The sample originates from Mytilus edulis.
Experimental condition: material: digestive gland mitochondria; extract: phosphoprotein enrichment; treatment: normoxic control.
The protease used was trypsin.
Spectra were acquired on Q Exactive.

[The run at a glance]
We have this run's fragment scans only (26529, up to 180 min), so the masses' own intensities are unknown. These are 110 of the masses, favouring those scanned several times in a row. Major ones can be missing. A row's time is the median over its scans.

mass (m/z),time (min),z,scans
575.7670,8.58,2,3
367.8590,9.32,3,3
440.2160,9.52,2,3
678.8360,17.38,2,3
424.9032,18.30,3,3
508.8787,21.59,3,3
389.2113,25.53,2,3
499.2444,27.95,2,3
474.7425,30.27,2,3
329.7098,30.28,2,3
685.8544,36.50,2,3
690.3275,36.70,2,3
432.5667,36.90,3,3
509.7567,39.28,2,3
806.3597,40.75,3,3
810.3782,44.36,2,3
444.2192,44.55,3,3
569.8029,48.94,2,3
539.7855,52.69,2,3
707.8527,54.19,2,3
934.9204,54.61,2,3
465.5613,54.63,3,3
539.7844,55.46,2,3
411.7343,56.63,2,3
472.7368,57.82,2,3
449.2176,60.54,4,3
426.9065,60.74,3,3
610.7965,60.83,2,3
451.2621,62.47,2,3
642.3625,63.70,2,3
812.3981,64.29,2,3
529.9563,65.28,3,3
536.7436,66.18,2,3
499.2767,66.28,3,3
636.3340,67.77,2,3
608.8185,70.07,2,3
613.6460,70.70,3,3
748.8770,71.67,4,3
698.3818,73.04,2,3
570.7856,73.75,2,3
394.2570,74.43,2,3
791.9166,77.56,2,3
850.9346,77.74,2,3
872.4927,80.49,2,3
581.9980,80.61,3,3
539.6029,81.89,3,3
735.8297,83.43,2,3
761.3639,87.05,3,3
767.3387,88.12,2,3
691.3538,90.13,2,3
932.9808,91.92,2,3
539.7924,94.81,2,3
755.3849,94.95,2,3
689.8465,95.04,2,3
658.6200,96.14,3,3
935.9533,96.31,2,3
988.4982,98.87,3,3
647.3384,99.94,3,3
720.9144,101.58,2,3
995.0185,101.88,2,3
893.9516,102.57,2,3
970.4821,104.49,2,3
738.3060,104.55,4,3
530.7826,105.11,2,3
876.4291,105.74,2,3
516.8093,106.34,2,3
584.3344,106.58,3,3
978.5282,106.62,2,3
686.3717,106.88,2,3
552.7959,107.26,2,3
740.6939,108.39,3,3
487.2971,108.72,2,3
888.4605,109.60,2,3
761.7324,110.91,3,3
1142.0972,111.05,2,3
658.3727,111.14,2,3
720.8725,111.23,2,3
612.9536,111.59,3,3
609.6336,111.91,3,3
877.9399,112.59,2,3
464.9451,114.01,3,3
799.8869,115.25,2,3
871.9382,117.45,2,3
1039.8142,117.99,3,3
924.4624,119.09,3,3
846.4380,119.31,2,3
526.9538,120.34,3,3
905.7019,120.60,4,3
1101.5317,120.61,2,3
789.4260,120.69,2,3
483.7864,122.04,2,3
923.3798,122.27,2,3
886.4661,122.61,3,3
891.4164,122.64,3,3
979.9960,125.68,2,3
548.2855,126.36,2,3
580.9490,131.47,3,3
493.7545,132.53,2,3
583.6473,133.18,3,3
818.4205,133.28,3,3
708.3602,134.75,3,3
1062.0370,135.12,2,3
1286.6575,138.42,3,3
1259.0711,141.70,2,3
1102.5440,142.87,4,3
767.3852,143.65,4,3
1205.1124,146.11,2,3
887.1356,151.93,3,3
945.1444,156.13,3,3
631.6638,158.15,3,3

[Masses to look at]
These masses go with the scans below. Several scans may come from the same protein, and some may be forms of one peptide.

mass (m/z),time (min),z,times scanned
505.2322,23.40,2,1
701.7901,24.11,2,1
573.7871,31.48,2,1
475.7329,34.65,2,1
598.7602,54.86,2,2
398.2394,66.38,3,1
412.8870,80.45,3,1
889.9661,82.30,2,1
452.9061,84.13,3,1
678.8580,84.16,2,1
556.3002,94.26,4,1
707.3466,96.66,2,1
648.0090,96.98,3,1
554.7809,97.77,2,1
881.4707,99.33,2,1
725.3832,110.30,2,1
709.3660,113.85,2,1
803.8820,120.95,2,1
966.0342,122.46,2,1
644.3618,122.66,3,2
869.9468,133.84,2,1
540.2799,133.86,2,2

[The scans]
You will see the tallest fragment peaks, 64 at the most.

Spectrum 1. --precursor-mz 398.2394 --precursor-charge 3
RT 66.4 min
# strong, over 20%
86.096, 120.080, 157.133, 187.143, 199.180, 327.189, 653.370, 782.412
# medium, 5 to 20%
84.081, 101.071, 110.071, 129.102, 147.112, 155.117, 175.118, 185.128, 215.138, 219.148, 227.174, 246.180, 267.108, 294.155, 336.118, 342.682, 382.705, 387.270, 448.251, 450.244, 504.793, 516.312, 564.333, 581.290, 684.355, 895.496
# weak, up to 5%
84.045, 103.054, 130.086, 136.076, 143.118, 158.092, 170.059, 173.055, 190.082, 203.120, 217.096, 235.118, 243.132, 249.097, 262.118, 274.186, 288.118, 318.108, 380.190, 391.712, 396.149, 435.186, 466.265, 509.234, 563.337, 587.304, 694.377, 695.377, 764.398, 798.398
Interpretation: ALIIEHELVR
How sure: 99%
Peak assignments: 84.045 = Imm-E-H2O | 86.096 = Imm-L/I | 110.071 = Imm-H | 157.133 = a2 | 158.092 = y1-NH3 | 175.118 = y1 | 185.128 = b2 | 199.180 = int(LI-CO) | 215.138 = int(IE-CO) | 227.174 = int(LI) | 243.132 = int(IE) | 249.097 = int(EH-H2O) | 267.108 = int(EH) | 274.186 = y2 | 327.189 = y5²⁺ | 380.190 = int(IEH) | 382.705 = y6-H2O²⁺ | 387.270 = y3 | 391.712 = y6²⁺ | 396.149 = int(EHE) | 448.251 = y7²⁺ | 504.793 = y8²⁺ | 509.234 = int(IEHE) | 516.312 = y4 | 653.370 = y5 | 764.398 = y6-H2O | 782.412 = y6 | 895.496 = y7

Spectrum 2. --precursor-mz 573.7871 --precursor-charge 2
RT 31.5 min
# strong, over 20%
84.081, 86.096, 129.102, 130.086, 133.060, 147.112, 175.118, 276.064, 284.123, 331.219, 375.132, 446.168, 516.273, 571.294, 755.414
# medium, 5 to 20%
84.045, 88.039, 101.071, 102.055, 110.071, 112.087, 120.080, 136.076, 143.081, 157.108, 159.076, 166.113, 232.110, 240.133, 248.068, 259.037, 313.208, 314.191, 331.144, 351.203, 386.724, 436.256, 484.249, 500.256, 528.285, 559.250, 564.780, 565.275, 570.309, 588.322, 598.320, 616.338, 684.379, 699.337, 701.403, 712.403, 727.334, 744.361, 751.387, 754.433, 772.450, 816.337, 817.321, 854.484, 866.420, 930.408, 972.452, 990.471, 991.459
Interpretation: DC[+57.0215]VAIAADRR
How sure: 99%
Peak assignments: 86.096 = Imm-L/I | 88.039 = a1 | 112.087 = Imm-R-NH3 | 143.081 = int(AA) | 157.108 = y1-H2O | 175.118 = y1 | 248.068 = a2 | 276.064 = b2 | 313.208 = y2-H2O | 314.191 = y2-NH3 | 331.144 = int(C[+57.0215]VA) | 331.219 = y2 | 351.203 = y6²⁺ | 375.132 = b3 | 386.724 = y7²⁺ | 436.256 = y8²⁺ | 446.168 = b4 | 500.256 = y4-NH3 | 516.273 = y9²⁺ | 559.250 = b5 | 564.780 = precursor-H2O²⁺ | 565.275 = precursor-NH3²⁺ | 570.309 = y5-H2O | 571.294 = y5-NH3 | 588.322 = y5 | 684.379 = y6-NH3 | 701.403 = y6 | 754.433 = y7-H2O | 755.414 = y7-NH3 | 854.484 = y8-NH3 | 972.452 = b9

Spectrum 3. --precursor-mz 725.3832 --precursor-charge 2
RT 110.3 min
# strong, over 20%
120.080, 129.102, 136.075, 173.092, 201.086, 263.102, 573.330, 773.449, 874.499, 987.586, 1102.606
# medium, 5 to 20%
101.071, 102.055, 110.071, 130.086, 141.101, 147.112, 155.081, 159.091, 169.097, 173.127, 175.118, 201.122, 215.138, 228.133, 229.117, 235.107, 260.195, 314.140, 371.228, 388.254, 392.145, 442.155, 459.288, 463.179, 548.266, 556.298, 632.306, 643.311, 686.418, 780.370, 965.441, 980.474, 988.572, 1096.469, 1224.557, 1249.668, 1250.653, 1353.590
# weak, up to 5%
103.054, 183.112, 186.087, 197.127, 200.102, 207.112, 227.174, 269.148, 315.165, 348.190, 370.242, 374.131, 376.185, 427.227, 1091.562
Interpretation: AEFDLTSLNAQLK
How sure: 99%
Peak assignments: 101.071 = Imm-Q | 102.055 = Imm-E | 120.080 = Imm-F | 129.102 = y1-H2O | 130.086 = y1-NH3 | 147.112 = y1 | 173.092 = a2 | 173.127 = int(SL-CO) | 183.112 = int(SL-H2O) | 186.087 = int(NA) | 197.127 = int(LT-H2O) | 200.102 = int(AQ) | 201.086 = b2 | 201.122 = int(SL) | 215.138 = int(LT) | 228.133 = int(LN) | 229.117 = int(DL) | 235.107 = int(FD-CO) | 260.195 = y2 | 263.102 = int(FD) | 315.165 = int(SLN) | 370.242 = y3-H2O | 371.228 = y3-NH3 | 374.131 = int(EFD-H2O) | 376.185 = int(FDL) | 388.254 = y3 | 392.145 = int(EFD) | 427.227 = int(LNAQ) | 459.288 = y4 | 463.179 = b4 | 556.298 = y5-NH3 | 573.330 = y5 | 686.418 = y6 | 773.449 = y7 | 874.499 = y8 | 987.586 = y9 | 1102.606 = y10 | 1249.668 = y11

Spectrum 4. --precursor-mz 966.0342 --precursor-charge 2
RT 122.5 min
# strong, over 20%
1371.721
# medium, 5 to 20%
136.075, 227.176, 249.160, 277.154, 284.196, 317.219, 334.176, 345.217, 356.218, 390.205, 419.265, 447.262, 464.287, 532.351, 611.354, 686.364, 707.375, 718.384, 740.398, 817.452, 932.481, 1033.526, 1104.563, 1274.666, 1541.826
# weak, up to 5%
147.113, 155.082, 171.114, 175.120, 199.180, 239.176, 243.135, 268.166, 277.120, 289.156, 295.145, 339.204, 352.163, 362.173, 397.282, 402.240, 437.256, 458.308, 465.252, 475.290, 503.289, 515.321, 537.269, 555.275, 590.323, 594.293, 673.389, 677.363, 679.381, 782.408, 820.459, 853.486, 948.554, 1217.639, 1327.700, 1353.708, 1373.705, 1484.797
Interpretation: LYIGLPGLATDVQTVSQR
How sure: 99%
Peak assignments: 136.075 = Imm-Y | 155.082 = int(PG) | 171.114 = int(IG) | 175.120 = y1 | 249.160 = a2 | 268.166 = int(GLP) | 277.154 = b2 | 284.196 = int(IGL) | 334.176 = int(YIG) | 339.204 = int(PGLA) | 390.205 = y3 | 419.265 = a4 | 447.262 = b4 | 555.275 = int(PGLATD) | 590.323 = y5 | 677.363 = y13-H2O²⁺ | 686.364 = y13²⁺ | 718.384 = y6 | 817.452 = y7 | 932.481 = y8 | 1033.526 = y9 | 1104.563 = y10 | 1217.639 = y11 | 1274.666 = y12 | 1353.708 = y13-H2O | 1371.721 = y13 | 1484.797 = y14 | 1541.826 = y15

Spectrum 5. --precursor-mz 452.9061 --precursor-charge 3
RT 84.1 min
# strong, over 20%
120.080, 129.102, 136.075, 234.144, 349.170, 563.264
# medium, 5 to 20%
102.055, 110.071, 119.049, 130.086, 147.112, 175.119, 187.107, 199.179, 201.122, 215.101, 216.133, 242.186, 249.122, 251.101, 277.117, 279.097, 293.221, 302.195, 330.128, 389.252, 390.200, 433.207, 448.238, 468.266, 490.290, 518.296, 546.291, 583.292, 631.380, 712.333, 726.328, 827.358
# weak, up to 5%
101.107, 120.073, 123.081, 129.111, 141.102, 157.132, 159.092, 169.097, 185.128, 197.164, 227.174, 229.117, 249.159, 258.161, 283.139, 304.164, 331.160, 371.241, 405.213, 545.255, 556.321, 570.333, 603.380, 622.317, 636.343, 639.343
Interpretation: LKFEIYDVDSK
How sure: 99%
Peak assignments: 101.107 = Imm-K | 102.055 = Imm-E | 120.080 = Imm-F | 129.102 = y1-H2O | 130.086 = y1-NH3 | 136.075 = Imm-Y | 147.112 = y1 | 187.107 = int(DV-CO) | 215.101 = int(DV) | 216.133 = y2-H2O | 234.144 = y2 | 242.186 = b2 | 249.122 = int(FE-CO) | 251.101 = int(YD-CO) | 277.117 = int(FE) | 279.097 = int(YD) | 330.128 = int(DVD) | 331.160 = y3-H2O | 349.170 = y3 | 371.241 = b3-H2O | 389.252 = b3 | 390.200 = int(FEI) | 405.213 = int(KFE) | 448.238 = y4 | 518.296 = b4 | 545.255 = y5-H2O | 563.264 = y5 | 603.380 = a5 | 622.317 = y10²⁺ | 631.380 = b5 | 726.328 = y6

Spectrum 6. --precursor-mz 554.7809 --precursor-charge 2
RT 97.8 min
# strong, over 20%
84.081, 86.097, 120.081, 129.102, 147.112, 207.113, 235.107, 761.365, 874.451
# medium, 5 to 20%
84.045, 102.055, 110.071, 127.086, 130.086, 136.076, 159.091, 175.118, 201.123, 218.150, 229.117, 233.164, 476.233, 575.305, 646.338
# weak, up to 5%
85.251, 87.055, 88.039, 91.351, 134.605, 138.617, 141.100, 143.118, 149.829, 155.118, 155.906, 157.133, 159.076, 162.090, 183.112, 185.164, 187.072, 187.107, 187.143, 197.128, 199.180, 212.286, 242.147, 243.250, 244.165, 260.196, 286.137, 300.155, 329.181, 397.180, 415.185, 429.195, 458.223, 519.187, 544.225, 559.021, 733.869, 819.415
Interpretation: SFLDAVEEAK
How sure: 99%
Peak assignments: 84.045 = Imm-E-H2O | 84.081 = Imm-K-NH3 | 86.097 = Imm-L/I | 88.039 = Imm-D | 102.055 = Imm-E | 120.081 = Imm-F | 129.102 = y1-H2O | 130.086 = y1-NH3 | 147.112 = y1 | 159.076 = int(DA-CO) | 187.072 = int(DA) | 201.123 = y2-NH3 | 207.113 = a2 | 218.150 = y2 | 229.117 = int(LD) | 235.107 = b2 | 286.137 = int(DAV) | 300.155 = int(LDA) | 329.181 = y3-H2O | 415.185 = int(DAVE) | 429.195 = int(AVEE) | 458.223 = y4-H2O | 476.233 = y4 | 575.305 = y5 | 646.338 = y6 | 761.365 = y7 | 874.451 = y8

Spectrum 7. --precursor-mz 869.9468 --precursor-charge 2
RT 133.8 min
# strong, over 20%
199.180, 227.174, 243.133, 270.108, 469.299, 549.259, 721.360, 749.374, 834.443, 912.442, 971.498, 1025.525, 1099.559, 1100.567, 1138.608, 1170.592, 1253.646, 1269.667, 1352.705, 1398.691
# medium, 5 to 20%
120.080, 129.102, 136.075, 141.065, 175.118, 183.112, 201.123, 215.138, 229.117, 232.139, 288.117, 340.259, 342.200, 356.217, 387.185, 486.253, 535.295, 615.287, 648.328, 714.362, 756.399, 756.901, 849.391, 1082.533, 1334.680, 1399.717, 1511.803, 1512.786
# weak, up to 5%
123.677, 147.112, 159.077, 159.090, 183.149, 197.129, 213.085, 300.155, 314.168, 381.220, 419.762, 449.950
Interpretation: GTEVVDLIYTVSTEGR
How sure: 99%
Peak assignments: 136.075 = Imm-Y | 141.065 = b2-H2O | 159.077 = b2 | 175.118 = y1 | 183.112 = int(TV-H2O) | 201.123 = int(TV) | 229.117 = int(EV) | 232.139 = y2 | 270.108 = b3-H2O | 288.117 = b3 | 314.168 = int(VVD) | 342.200 = int(DLI) | 387.185 = b4 | 486.253 = b5 | 549.259 = y5 | 648.328 = y6 | 714.362 = b7 | 749.374 = y7 | 912.442 = y8 | 1025.525 = y9 | 1138.608 = y10 | 1253.646 = y11 | 1334.680 = y12-H2O | 1352.705 = y12
Probably co-isolated: LILEVAQHLGENFVR [z=2] - 227.174 = b2 | 340.259 = b3 | 469.299 = b4 | 535.295 = y4 | 721.360 = y6 | 834.443 = y7 | 971.498 = y8 | 1099.559 = y9 | 1170.592 = y10 | 1269.667 = y11

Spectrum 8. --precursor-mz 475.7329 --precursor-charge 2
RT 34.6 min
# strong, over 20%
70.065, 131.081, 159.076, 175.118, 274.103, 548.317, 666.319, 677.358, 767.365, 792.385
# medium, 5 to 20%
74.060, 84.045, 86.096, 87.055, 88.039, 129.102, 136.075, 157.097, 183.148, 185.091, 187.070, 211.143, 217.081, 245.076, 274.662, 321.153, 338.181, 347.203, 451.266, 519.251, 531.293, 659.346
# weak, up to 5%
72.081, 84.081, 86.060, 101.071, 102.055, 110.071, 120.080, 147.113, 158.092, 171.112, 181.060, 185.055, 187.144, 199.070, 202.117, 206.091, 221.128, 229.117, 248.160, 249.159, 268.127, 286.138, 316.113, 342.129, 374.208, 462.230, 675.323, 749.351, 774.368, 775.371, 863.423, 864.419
Interpretation: no confident match
Part of the spectrum fits: SPTFGDATR [z=2] - 175.118 = y1 | 185.091 = b2 | 286.138 = b3 | 347.203 = y3 | 462.230 = y4 | 519.251 = y5 | 666.319 = y6 | 767.365 = y7 | 864.419 = y8

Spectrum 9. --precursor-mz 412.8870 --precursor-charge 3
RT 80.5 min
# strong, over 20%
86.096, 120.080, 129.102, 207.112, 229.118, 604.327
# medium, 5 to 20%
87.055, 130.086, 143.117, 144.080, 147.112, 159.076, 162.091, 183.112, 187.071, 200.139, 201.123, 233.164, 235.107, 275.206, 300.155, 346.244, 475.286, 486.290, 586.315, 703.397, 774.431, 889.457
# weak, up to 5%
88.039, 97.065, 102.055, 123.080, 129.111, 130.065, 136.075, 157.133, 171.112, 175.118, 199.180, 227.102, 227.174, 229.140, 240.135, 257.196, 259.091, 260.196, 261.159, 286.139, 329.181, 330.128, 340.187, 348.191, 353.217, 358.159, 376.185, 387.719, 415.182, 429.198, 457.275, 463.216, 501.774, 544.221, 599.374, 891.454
Against scan 6, this peptide measures about 128.09 Da heavier. The peaks in common include that scan's b2 and y1. Moved by the same mass: that scan's y2 to 346.244 (y3 here), y4 to 604.327 (y5 here), y5 to 703.397 (y6 here), y6 to 774.431 (y7 here), y7 to 889.457 (y8 here).
Interpretation: SFLDAVEEAKK
How sure: 99%
Peak assignments: 86.096 = Imm-L/I | 88.039 = Imm-D | 102.055 = Imm-E | 120.080 = Imm-F | 129.102 = y1-H2O | 130.086 = y1-NH3 | 143.117 = int(AV-CO) | 147.112 = y1 | 159.076 = int(DA-CO) | 171.112 = int(AV) | 187.071 = int(DA) | 200.139 = int(AK) | 201.123 = int(LD-CO) | 207.112 = a2 | 229.118 = int(LD) | 229.140 = y4-H2O²⁺ | 233.164 = int(FL-CO) | 235.107 = b2 | 257.196 = y2-H2O | 259.091 = int(EE) | 261.159 = int(FL) | 275.206 = y2 | 286.139 = int(DAV) | 300.155 = int(LDA) | 329.181 = int(EAK) | 330.128 = int(EEA) | 346.244 = y3 | 348.191 = b3 | 358.159 = int(VEE) | 376.185 = int(FLD) | 387.719 = y7²⁺ | 415.182 = int(DAVE) | 429.198 = int(AVEE) | 457.275 = y4-H2O | 463.216 = b4 | 475.286 = y4 | 501.774 = y9²⁺ | 586.315 = y5-H2O | 604.327 = y5 | 703.397 = y6 | 774.431 = y7 | 889.457 = y8

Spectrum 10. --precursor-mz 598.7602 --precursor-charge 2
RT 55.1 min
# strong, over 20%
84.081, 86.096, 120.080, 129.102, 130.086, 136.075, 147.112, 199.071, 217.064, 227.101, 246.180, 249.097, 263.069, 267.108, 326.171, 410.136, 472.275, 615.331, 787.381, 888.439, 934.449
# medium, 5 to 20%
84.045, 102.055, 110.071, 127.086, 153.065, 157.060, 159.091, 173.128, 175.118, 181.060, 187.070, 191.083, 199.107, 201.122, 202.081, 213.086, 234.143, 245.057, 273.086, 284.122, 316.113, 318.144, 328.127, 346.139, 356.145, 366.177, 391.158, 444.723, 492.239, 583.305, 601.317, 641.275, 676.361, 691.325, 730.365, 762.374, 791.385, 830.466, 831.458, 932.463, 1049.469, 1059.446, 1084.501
Interpretation: M[+15.9949]DFGEEPEVK
How sure: 99%
Peak assignments: 84.045 = Imm-E-H2O | 84.081 = Imm-K-NH3 | 102.055 = Imm-E | 120.080 = Imm-F | 129.102 = y1-H2O | 130.086 = y1-NH3 | 147.112 = y1 | 199.071 = b2-CH4SO | 245.057 = b2-H2O | 246.180 = y2 | 263.069 = b2 | 316.113 = int(GEE) | 326.171 = int(PEV) | 346.139 = b3-CH4SO | 356.145 = int(EEP) | 410.136 = b3 | 472.275 = y4 | 583.305 = y5-H2O | 601.317 = y5 | 730.365 = y6 | 787.381 = y7 | 934.449 = y8 | 1049.469 = y9

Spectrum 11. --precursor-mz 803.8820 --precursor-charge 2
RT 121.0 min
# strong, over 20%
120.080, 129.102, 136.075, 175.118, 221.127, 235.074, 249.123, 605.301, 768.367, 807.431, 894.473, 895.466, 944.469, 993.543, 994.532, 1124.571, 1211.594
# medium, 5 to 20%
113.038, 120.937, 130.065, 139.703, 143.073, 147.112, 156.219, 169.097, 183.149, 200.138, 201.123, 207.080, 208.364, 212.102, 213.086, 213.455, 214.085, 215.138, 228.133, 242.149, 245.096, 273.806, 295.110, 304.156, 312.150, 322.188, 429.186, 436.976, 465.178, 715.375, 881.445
Interpretation: TFM[+15.9949]SMVSNLLYER
How sure: 99%
Peak assignments: 120.080 = Imm-F | 136.075 = Imm-Y | 175.118 = y1 | 200.138 = int(NL-CO) | 207.080 = int(M[+15.9949]S-CO) | 221.127 = a2 | 228.133 = int(NL) | 235.074 = int(M[+15.9949]S) | 249.123 = b2 | 295.110 = int(FM[+15.9949]) | 304.156 = y2 | 465.178 = b4-H2O | 807.431 = y6 | 894.473 = y7 | 993.543 = y8 | 1124.571 = y9 | 1211.594 = y10

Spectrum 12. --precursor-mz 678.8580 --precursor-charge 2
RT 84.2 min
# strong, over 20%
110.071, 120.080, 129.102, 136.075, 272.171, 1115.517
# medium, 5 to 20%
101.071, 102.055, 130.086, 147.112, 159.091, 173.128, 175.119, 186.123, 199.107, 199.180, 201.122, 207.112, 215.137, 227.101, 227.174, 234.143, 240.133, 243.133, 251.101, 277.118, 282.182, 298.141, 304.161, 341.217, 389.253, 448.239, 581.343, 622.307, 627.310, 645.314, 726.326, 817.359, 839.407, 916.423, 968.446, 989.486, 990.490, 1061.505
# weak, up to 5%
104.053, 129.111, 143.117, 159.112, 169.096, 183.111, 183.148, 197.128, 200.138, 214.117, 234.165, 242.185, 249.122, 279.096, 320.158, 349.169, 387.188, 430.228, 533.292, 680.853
The same neutral mass as scan 5, in a different charge state and at about the same time. Recurring here: that scan's b2, b3, y1, y2, y3, y4, y6 and y10²⁺.
Interpretation: LKFEIYDVDSK
How sure: 99%
Peak assignments: 102.055 = Imm-E | 120.080 = Imm-F | 129.102 = y1-H2O | 130.086 = y1-NH3 | 136.075 = Imm-Y | 147.112 = y1 | 234.143 = y2 | 242.185 = b2 | 349.169 = y3 | 389.253 = b3 | 430.228 = y4-H2O | 448.239 = y4 | 622.307 = y10²⁺ | 726.326 = y6 | 839.407 = y7 | 968.446 = y8 | 1115.517 = y9

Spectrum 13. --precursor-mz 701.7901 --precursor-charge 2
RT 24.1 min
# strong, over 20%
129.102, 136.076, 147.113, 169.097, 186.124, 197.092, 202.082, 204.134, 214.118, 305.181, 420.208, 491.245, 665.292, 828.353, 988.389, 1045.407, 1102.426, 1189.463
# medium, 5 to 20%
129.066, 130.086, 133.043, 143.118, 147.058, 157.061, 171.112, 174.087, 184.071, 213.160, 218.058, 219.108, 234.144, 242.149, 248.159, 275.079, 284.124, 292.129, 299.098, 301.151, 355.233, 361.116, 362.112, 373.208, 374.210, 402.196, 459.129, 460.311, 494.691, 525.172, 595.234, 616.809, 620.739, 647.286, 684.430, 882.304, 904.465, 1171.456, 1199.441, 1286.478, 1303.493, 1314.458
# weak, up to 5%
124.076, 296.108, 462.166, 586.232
Interpretation: VNSGGC[+57.0215]YC[+71.0371]ADTGK
How sure: 90%
Peak assignments: 129.102 = y1-H2O | 130.086 = y1-NH3 | 133.043 = Imm-C(cam) | 136.076 = Imm-Y | 147.113 = y1 | 174.087 = int(NS-CO) | 184.071 = int(NS-H2O) | 186.124 = a2 | 197.092 = b2-NH3 | 202.082 = int(NS) | 204.134 = y2 | 214.118 = b2 | 218.058 = int(GC[+57.0215]) | 275.079 = int(GGC[+57.0215]) | 284.124 = b3-NH3 | 301.151 = b3 | 305.181 = y3 | 361.116 = int(C[+71.0371]AD) | 362.112 = int(SGGC[+57.0215]) | 402.196 = y4-H2O | 420.208 = y4 | 462.166 = int(C[+71.0371]ADT) | 491.245 = y5 | 494.691 = y8²⁺ | 586.232 = y11-H2O²⁺ | 595.234 = y11²⁺ | 647.286 = y6-H2O | 665.292 = y6 | 828.353 = y7 | 988.389 = y8 | 1045.407 = y9 | 1102.426 = y10 | 1171.456 = y11-H2O | 1189.463 = y11 | 1199.441 = b11 | 1286.478 = y12-NH3 | 1303.493 = y12

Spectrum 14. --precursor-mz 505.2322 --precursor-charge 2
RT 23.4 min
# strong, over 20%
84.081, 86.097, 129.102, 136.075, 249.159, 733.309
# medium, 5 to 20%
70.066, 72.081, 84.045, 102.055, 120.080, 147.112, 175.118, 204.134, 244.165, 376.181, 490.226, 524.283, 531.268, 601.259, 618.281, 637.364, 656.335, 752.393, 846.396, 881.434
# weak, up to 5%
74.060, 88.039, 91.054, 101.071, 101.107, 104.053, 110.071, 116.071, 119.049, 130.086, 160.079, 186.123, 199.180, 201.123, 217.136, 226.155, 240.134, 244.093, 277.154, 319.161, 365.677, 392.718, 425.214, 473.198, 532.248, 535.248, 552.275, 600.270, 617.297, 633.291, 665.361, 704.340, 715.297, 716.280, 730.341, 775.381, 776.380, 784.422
Interpretation: YLDQNGDGK
How sure: 99%
Peak assignments: 84.045 = Imm-Q-NH3 | 84.081 = Imm-K-NH3 | 86.097 = Imm-L/I | 88.039 = Imm-D | 101.071 = Imm-Q | 101.107 = Imm-K | 129.102 = y1-H2O | 130.086 = y1-NH3 | 136.075 = Imm-Y | 147.112 = y1 | 186.123 = y2-H2O | 204.134 = y2 | 244.093 = int(DQ) | 249.159 = a2 | 277.154 = b2 | 319.161 = y3 | 376.181 = y4 | 473.198 = y5-NH3 | 490.226 = y5 | 600.270 = y6-H2O | 601.259 = y6-NH3 | 618.281 = y6 | 715.297 = y7-H2O | 716.280 = y7-NH3 | 733.309 = y7 | 846.396 = y8

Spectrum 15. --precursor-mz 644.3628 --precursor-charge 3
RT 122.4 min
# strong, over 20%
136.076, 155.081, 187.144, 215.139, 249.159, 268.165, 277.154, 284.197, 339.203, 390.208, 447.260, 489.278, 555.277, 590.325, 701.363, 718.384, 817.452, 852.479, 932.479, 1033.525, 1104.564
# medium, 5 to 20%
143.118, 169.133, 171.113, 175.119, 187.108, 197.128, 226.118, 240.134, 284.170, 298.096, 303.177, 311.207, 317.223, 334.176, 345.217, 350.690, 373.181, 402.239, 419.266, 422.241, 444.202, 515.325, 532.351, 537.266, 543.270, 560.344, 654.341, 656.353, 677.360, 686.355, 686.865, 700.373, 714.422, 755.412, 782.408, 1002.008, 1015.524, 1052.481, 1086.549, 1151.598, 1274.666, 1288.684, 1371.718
Same neutral mass as scan 4, at another charge and at about the same time. Recurring here: scan 4's y5, y6, y7, y8, y9, y10, y12 and y13.
Interpretation: LYIGLPGLATDVQTVSQR
How sure: 90%
Peak assignments: 136.076 = Imm-Y | 143.118 = int(IG-CO) | 155.081 = int(PG) | 171.113 = int(IG) | 175.119 = y1 | 187.108 = int(VS) | 249.159 = a2 | 268.165 = int(GLP) | 277.154 = b2 | 284.197 = int(IGL) | 303.177 = y2 | 334.176 = int(YIG) | 339.203 = int(PGLA) | 350.690 = y6-H2O²⁺ | 373.181 = y3-NH3 | 390.208 = y3 | 419.266 = a4 | 447.260 = b4 | 489.278 = y4 | 532.351 = a5 | 555.277 = int(PGLATD) | 560.344 = b5 | 590.325 = y5 | 677.360 = y13-H2O²⁺ | 700.373 = y6-H2O | 701.363 = y6-NH3 | 714.422 = b7 | 718.384 = y6 | 817.452 = y7 | 932.479 = y8 | 1015.524 = y9-H2O | 1033.525 = y9 | 1086.549 = y10-H2O | 1104.564 = y10 | 1274.666 = y12 | 1371.718 = y13

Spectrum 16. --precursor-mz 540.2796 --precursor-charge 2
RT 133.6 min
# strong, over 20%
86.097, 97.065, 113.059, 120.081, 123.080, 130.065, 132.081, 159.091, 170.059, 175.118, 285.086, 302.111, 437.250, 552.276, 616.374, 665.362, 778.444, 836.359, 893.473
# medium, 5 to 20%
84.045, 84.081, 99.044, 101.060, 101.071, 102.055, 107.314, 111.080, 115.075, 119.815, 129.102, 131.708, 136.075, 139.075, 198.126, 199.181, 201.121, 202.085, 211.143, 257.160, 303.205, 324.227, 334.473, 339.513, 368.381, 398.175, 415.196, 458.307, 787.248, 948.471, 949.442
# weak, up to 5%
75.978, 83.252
Interpretation: WDLLDYVR
How sure: 99%
Peak assignments: 86.097 = Imm-L/I | 136.075 = Imm-Y | 159.091 = Imm-W | 175.118 = y1 | 257.160 = y2-NH3 | 302.111 = b2 | 415.196 = b3 | 437.250 = y3 | 552.276 = y4 | 665.362 = y5 | 778.444 = y6 | 893.473 = y7

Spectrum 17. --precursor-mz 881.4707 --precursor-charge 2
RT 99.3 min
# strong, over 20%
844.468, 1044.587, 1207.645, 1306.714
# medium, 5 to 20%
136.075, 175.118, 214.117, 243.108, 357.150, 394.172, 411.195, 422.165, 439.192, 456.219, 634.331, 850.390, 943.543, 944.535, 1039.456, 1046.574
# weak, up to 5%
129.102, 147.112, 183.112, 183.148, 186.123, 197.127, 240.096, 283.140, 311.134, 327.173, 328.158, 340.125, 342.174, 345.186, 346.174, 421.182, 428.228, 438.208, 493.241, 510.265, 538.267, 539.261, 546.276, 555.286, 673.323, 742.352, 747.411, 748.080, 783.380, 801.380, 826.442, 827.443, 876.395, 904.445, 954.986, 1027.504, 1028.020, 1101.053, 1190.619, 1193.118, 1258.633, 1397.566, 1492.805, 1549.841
Interpretation: VNGGQVYTVPLGGMLTR
How sure: 99%
Peak assignments: 136.075 = Imm-Y | 175.118 = y1 | 186.123 = a2 | 197.127 = int(VP) | 214.117 = b2 | 243.108 = int(GGQ) | 311.134 = b4-NH3 | 328.158 = b4 | 342.174 = int(GGQV) | 357.150 = int(NGGQ) | 438.208 = b5-H2O | 439.192 = b5-NH3 | 456.219 = b5 | 555.286 = b6 | 634.331 = y6 | 747.411 = y7 | 801.380 = b8-H2O | 827.443 = y8-NH3 | 844.468 = y8 | 943.543 = y9 | 1044.587 = y10 | 1190.619 = y11-NH3 | 1207.645 = y11 | 1306.714 = y12

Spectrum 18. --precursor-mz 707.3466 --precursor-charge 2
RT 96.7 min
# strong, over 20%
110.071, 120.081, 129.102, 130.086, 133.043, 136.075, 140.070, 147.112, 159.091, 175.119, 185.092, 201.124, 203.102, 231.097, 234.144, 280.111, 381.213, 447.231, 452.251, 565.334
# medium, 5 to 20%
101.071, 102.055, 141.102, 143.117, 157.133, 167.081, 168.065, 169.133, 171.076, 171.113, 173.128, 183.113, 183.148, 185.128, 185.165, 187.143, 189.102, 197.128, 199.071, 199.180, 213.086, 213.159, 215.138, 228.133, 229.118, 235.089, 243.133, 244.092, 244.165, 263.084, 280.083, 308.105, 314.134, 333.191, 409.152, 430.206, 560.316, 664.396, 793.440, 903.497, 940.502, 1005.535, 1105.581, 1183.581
Interpretation: TEENFEVIAFSK
How sure: 99%
Peak assignments: 102.055 = Imm-E | 120.081 = Imm-F | 129.102 = y1-H2O | 130.086 = y1-NH3 | 147.112 = y1 | 203.102 = a2 | 213.086 = b2-H2O | 231.097 = b2 | 234.144 = y2 | 381.213 = y3 | 452.251 = y4 | 565.334 = y5 | 664.396 = y6 | 793.440 = y7 | 940.502 = y8 | 1183.581 = y10

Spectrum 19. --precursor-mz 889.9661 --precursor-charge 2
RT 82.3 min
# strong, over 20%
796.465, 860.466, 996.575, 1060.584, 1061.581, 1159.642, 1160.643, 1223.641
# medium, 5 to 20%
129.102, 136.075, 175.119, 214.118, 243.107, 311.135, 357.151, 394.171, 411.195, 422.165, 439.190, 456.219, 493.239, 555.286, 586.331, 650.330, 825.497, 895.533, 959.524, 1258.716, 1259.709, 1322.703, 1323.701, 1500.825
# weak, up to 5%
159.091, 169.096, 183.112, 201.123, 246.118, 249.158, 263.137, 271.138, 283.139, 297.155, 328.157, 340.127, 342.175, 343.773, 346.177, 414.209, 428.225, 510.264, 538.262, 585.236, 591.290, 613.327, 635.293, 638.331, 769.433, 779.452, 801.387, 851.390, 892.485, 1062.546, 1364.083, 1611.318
Interpretation: VNGGQVYTVPLGGM[+15.9949]LTR via the M+1 peak
How sure: 99%
Peak assignments: 136.075 = Imm-Y | 175.119 = y1 | 214.118 = b2 | 243.107 = int(GGQ) | 271.138 = b3 | 311.135 = b4-NH3 | 328.157 = b4 | 342.175 = int(GGQV) | 357.151 = int(NGGQ) | 428.225 = a5 | 439.190 = b5-NH3 | 456.219 = b5 | 538.262 = b6-NH3 | 555.286 = b6 | 586.331 = y6-CH4SO | 650.330 = y6 | 796.465 = y8-CH4SO | 801.387 = b8-H2O | 860.466 = y8 | 895.533 = y9-CH4SO | 959.524 = y9 | 996.575 = y10-CH4SO | 1060.584 = y10 | 1061.581 = y10 isotope | 1159.642 = y11-CH4SO | 1160.643 = y11-CH4SO isotope | 1223.641 = y11 | 1258.716 = y12-CH4SO | 1259.709 = y12-CH4SO isotope | 1322.703 = y12 | 1323.701 = y12 isotope

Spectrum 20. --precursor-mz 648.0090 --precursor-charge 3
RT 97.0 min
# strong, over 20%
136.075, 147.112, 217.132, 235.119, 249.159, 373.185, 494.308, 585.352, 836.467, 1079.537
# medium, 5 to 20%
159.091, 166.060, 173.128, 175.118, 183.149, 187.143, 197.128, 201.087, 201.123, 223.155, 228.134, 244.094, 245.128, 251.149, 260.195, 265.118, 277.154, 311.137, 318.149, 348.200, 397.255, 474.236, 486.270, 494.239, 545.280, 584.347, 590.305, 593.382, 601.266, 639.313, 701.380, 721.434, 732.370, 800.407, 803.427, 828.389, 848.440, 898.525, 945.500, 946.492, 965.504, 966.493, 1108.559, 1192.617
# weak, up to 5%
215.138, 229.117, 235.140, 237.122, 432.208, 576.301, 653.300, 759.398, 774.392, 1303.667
Interpretation: IYTPFQLNEDQVPHIK
How sure: 99%
Peak assignments: 136.075 = Imm-Y | 147.112 = y1 | 197.128 = int(VP) | 217.132 = int(PF-CO) | 223.155 = int(HI-CO) | 228.134 = int(LN) | 235.119 = int(PH) | 237.122 = int(YT-CO) | 244.094 = int(NE) | 245.128 = int(PF) | 249.159 = a2 | 251.149 = int(HI) | 260.195 = y2 | 265.118 = int(YT) | 277.154 = b2 | 348.200 = int(PHI) | 373.185 = int(PFQ) | 397.255 = y3 | 474.236 = int(TPFQ) | 486.270 = int(PFQL) | 494.308 = y4 | 593.382 = y5 | 721.434 = y6 | 732.370 = b6-H2O | 774.392 = y13-NH3²⁺ | 836.467 = y7 | 965.504 = y8 | 1079.537 = y9 | 1192.617 = y10 | 1303.667 = y11-NH3

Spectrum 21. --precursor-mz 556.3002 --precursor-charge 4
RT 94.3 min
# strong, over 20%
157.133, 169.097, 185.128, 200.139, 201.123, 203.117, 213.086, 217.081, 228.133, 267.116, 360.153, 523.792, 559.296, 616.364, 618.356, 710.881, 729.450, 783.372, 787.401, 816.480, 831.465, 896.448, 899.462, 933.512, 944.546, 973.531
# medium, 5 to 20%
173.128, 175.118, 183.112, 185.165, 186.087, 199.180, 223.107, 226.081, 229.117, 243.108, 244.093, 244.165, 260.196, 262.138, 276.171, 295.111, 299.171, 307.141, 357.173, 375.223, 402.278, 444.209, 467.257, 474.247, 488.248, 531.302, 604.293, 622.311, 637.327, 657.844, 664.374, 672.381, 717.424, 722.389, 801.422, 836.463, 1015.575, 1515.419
Interpretation: ALNLGQGFPDFKPPQHVIDK via the M+1 peak
How sure: 90%
Peak assignments: 157.133 = a2 | 185.128 = b2 | 243.108 = int(GQG) | 262.138 = y2 | 299.171 = b3 | 360.153 = int(FPD) | 375.223 = y3 | 467.257 = y8²⁺ | 488.248 = int(PDFK) | 531.302 = y9²⁺ | 559.296 = int(PPQHV) | 637.327 = b7-NH3 | 672.381 = int(PPQHVI) | 710.881 = y12²⁺ | 801.422 = b8 | 836.463 = y7 | 933.512 = y8

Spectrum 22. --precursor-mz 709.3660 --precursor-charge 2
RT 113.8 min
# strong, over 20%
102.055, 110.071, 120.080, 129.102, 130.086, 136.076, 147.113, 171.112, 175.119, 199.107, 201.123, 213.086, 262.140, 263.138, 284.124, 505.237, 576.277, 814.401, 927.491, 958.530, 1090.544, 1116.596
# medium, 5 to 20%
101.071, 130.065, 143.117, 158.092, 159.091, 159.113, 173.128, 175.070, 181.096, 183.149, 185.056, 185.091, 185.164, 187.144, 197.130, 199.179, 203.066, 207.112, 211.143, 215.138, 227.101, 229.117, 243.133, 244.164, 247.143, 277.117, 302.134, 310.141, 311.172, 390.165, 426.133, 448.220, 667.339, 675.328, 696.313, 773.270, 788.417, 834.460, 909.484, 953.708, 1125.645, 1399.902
Interpretation: DSVSAGILVAGWDK
How sure: 99%
Peak assignments: 129.102 = y1-H2O | 130.086 = y1-NH3 | 147.113 = y1 | 159.091 = Imm-W | 175.070 = a2 | 185.056 = b2-H2O | 203.066 = b2 | 262.140 = y2 | 284.124 = b3-H2O | 302.134 = b3 | 448.220 = y3 | 505.237 = y4 | 576.277 = y5 | 788.417 = y7 | 958.530 = y9 | 1116.596 = y11

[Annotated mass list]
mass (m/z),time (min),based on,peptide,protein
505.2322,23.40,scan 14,YLDQNGDGK,EF-hand domain-containing protein (A0A8S3TB68)
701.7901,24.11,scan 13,VNSGGC[+57.0215]YC[+71.0371]ADTGK,Heavy metal-binding protein HIP (A0A8S3R300)
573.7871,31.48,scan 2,DC[+57.0215]VAIAADRR,Proteasome subunit beta (A0A8S3PRZ5)
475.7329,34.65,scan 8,no label,-
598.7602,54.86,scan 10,M[+15.9949]DFGEEPEVK,Proteasome subunit beta (A0A8S3SNE4)
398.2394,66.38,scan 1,ALIIEHELVR,TROVE2 (A0A8S3SZ51)
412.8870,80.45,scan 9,SFLDAVEEAKK,TROVE2 (A0A8S3SZ51)
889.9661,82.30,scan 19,VNGGQVYTVPLGGM[+15.9949]LTR via the M+1 peak,Proteasome subunit beta (A0A8S3SNE4)
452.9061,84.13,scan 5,LKFEIYDVDSK,"Nicotinic receptor-associated protein 1,Protein BONZAI 1,Protein BONZAI 2,Copine-5,Copine-8,Copine-1,Copine-2,Copine-A,Copine-4,Cop ine-9,Copine-7,Copine-6,Protein BONZAI 3,Copine-3 (A0A8S3V7M3)"
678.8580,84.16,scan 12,LKFEIYDVDSK,"Nicotinic receptor-associated protein 1,Protein BONZAI 1,Protein BONZAI 2,Copine-5,Copine-8,Copine-1,Copine-2,Copine-A,Copine-4,Cop ine-9,Copine-7,Copine-6,Protein BONZAI 3,Copine-3 (A0A8S3V7M3)"
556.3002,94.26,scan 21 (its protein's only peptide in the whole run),ALNLGQGFPDFKPPQHVIDK via the M+1 peak,CCBL (A0A8S3TCC6) (rests on one peptide)
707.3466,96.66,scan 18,TEENFEVIAFSK,TROVE2 (A0A8S3SZ51)
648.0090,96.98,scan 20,IYTPFQLNEDQVPHIK,Anoctamin (A0A8S3U3Q4)
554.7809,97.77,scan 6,SFLDAVEEAK,TROVE2 (A0A8S3SZ51)
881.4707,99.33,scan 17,VNGGQVYTVPLGGMLTR,Proteasome subunit beta (A0A8S3SNE4)
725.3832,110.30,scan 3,AEFDLTSLNAQLK,Heavy metal-binding protein HIP (A0A8S3R300)
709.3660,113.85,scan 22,DSVSAGILVAGWDK,Proteasome subunit beta (A0A8S3SNE4)
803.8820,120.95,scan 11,TFM[+15.9949]SMVSNLLYER,Proteasome subunit beta (A0A8S3PRZ5)
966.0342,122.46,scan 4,LYIGLPGLATDVQTVSQR,Proteasome subunit beta (A0A8S3PRZ5)
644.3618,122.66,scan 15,LYIGLPGLATDVQTVSQR,Proteasome subunit beta (A0A8S3PRZ5)
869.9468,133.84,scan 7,GTEVVDLIYTVSTEGR,TROVE2 (A0A8S3SZ51)
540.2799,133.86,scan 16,WDLLDYVR,Anoctamin (A0A8S3U3Q4)

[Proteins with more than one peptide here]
- Scans 1, 6, 7, 9 and 18: 5 peptides of TROVE2 (MEDL_36844, A0A8S3SZ51). These scans cover residues 60-75, 162-172, 183-192 and 344-355 of its 477 residues.
- Scans 2, 4, 11 and 15: 3 peptides of Proteasome subunit beta (MEDL_2024, A0A8S3PRZ5). These scans cover residues 18-27, 49-66 and 86-98 of its 205 residues.
- Scans 3 and 13: 2 peptides of Heavy metal-binding protein HIP (MEDL_16666, A0A8S3R300). These scans cover residues 48-60 and 129-141 of its 485 residues.
- Scans 10, 17, 19 and 22: 3 peptides of Proteasome subunit beta (MEDL_34895, A0A8S3SNE4). These scans cover residues 85-94 and 109-139 of its 218 residues.
- Scans 16 and 20: 2 peptides of Anoctamin (MEDL_52992, A0A8S3U3Q4). These scans cover residues 186-201 and 425-432 of its 959 residues.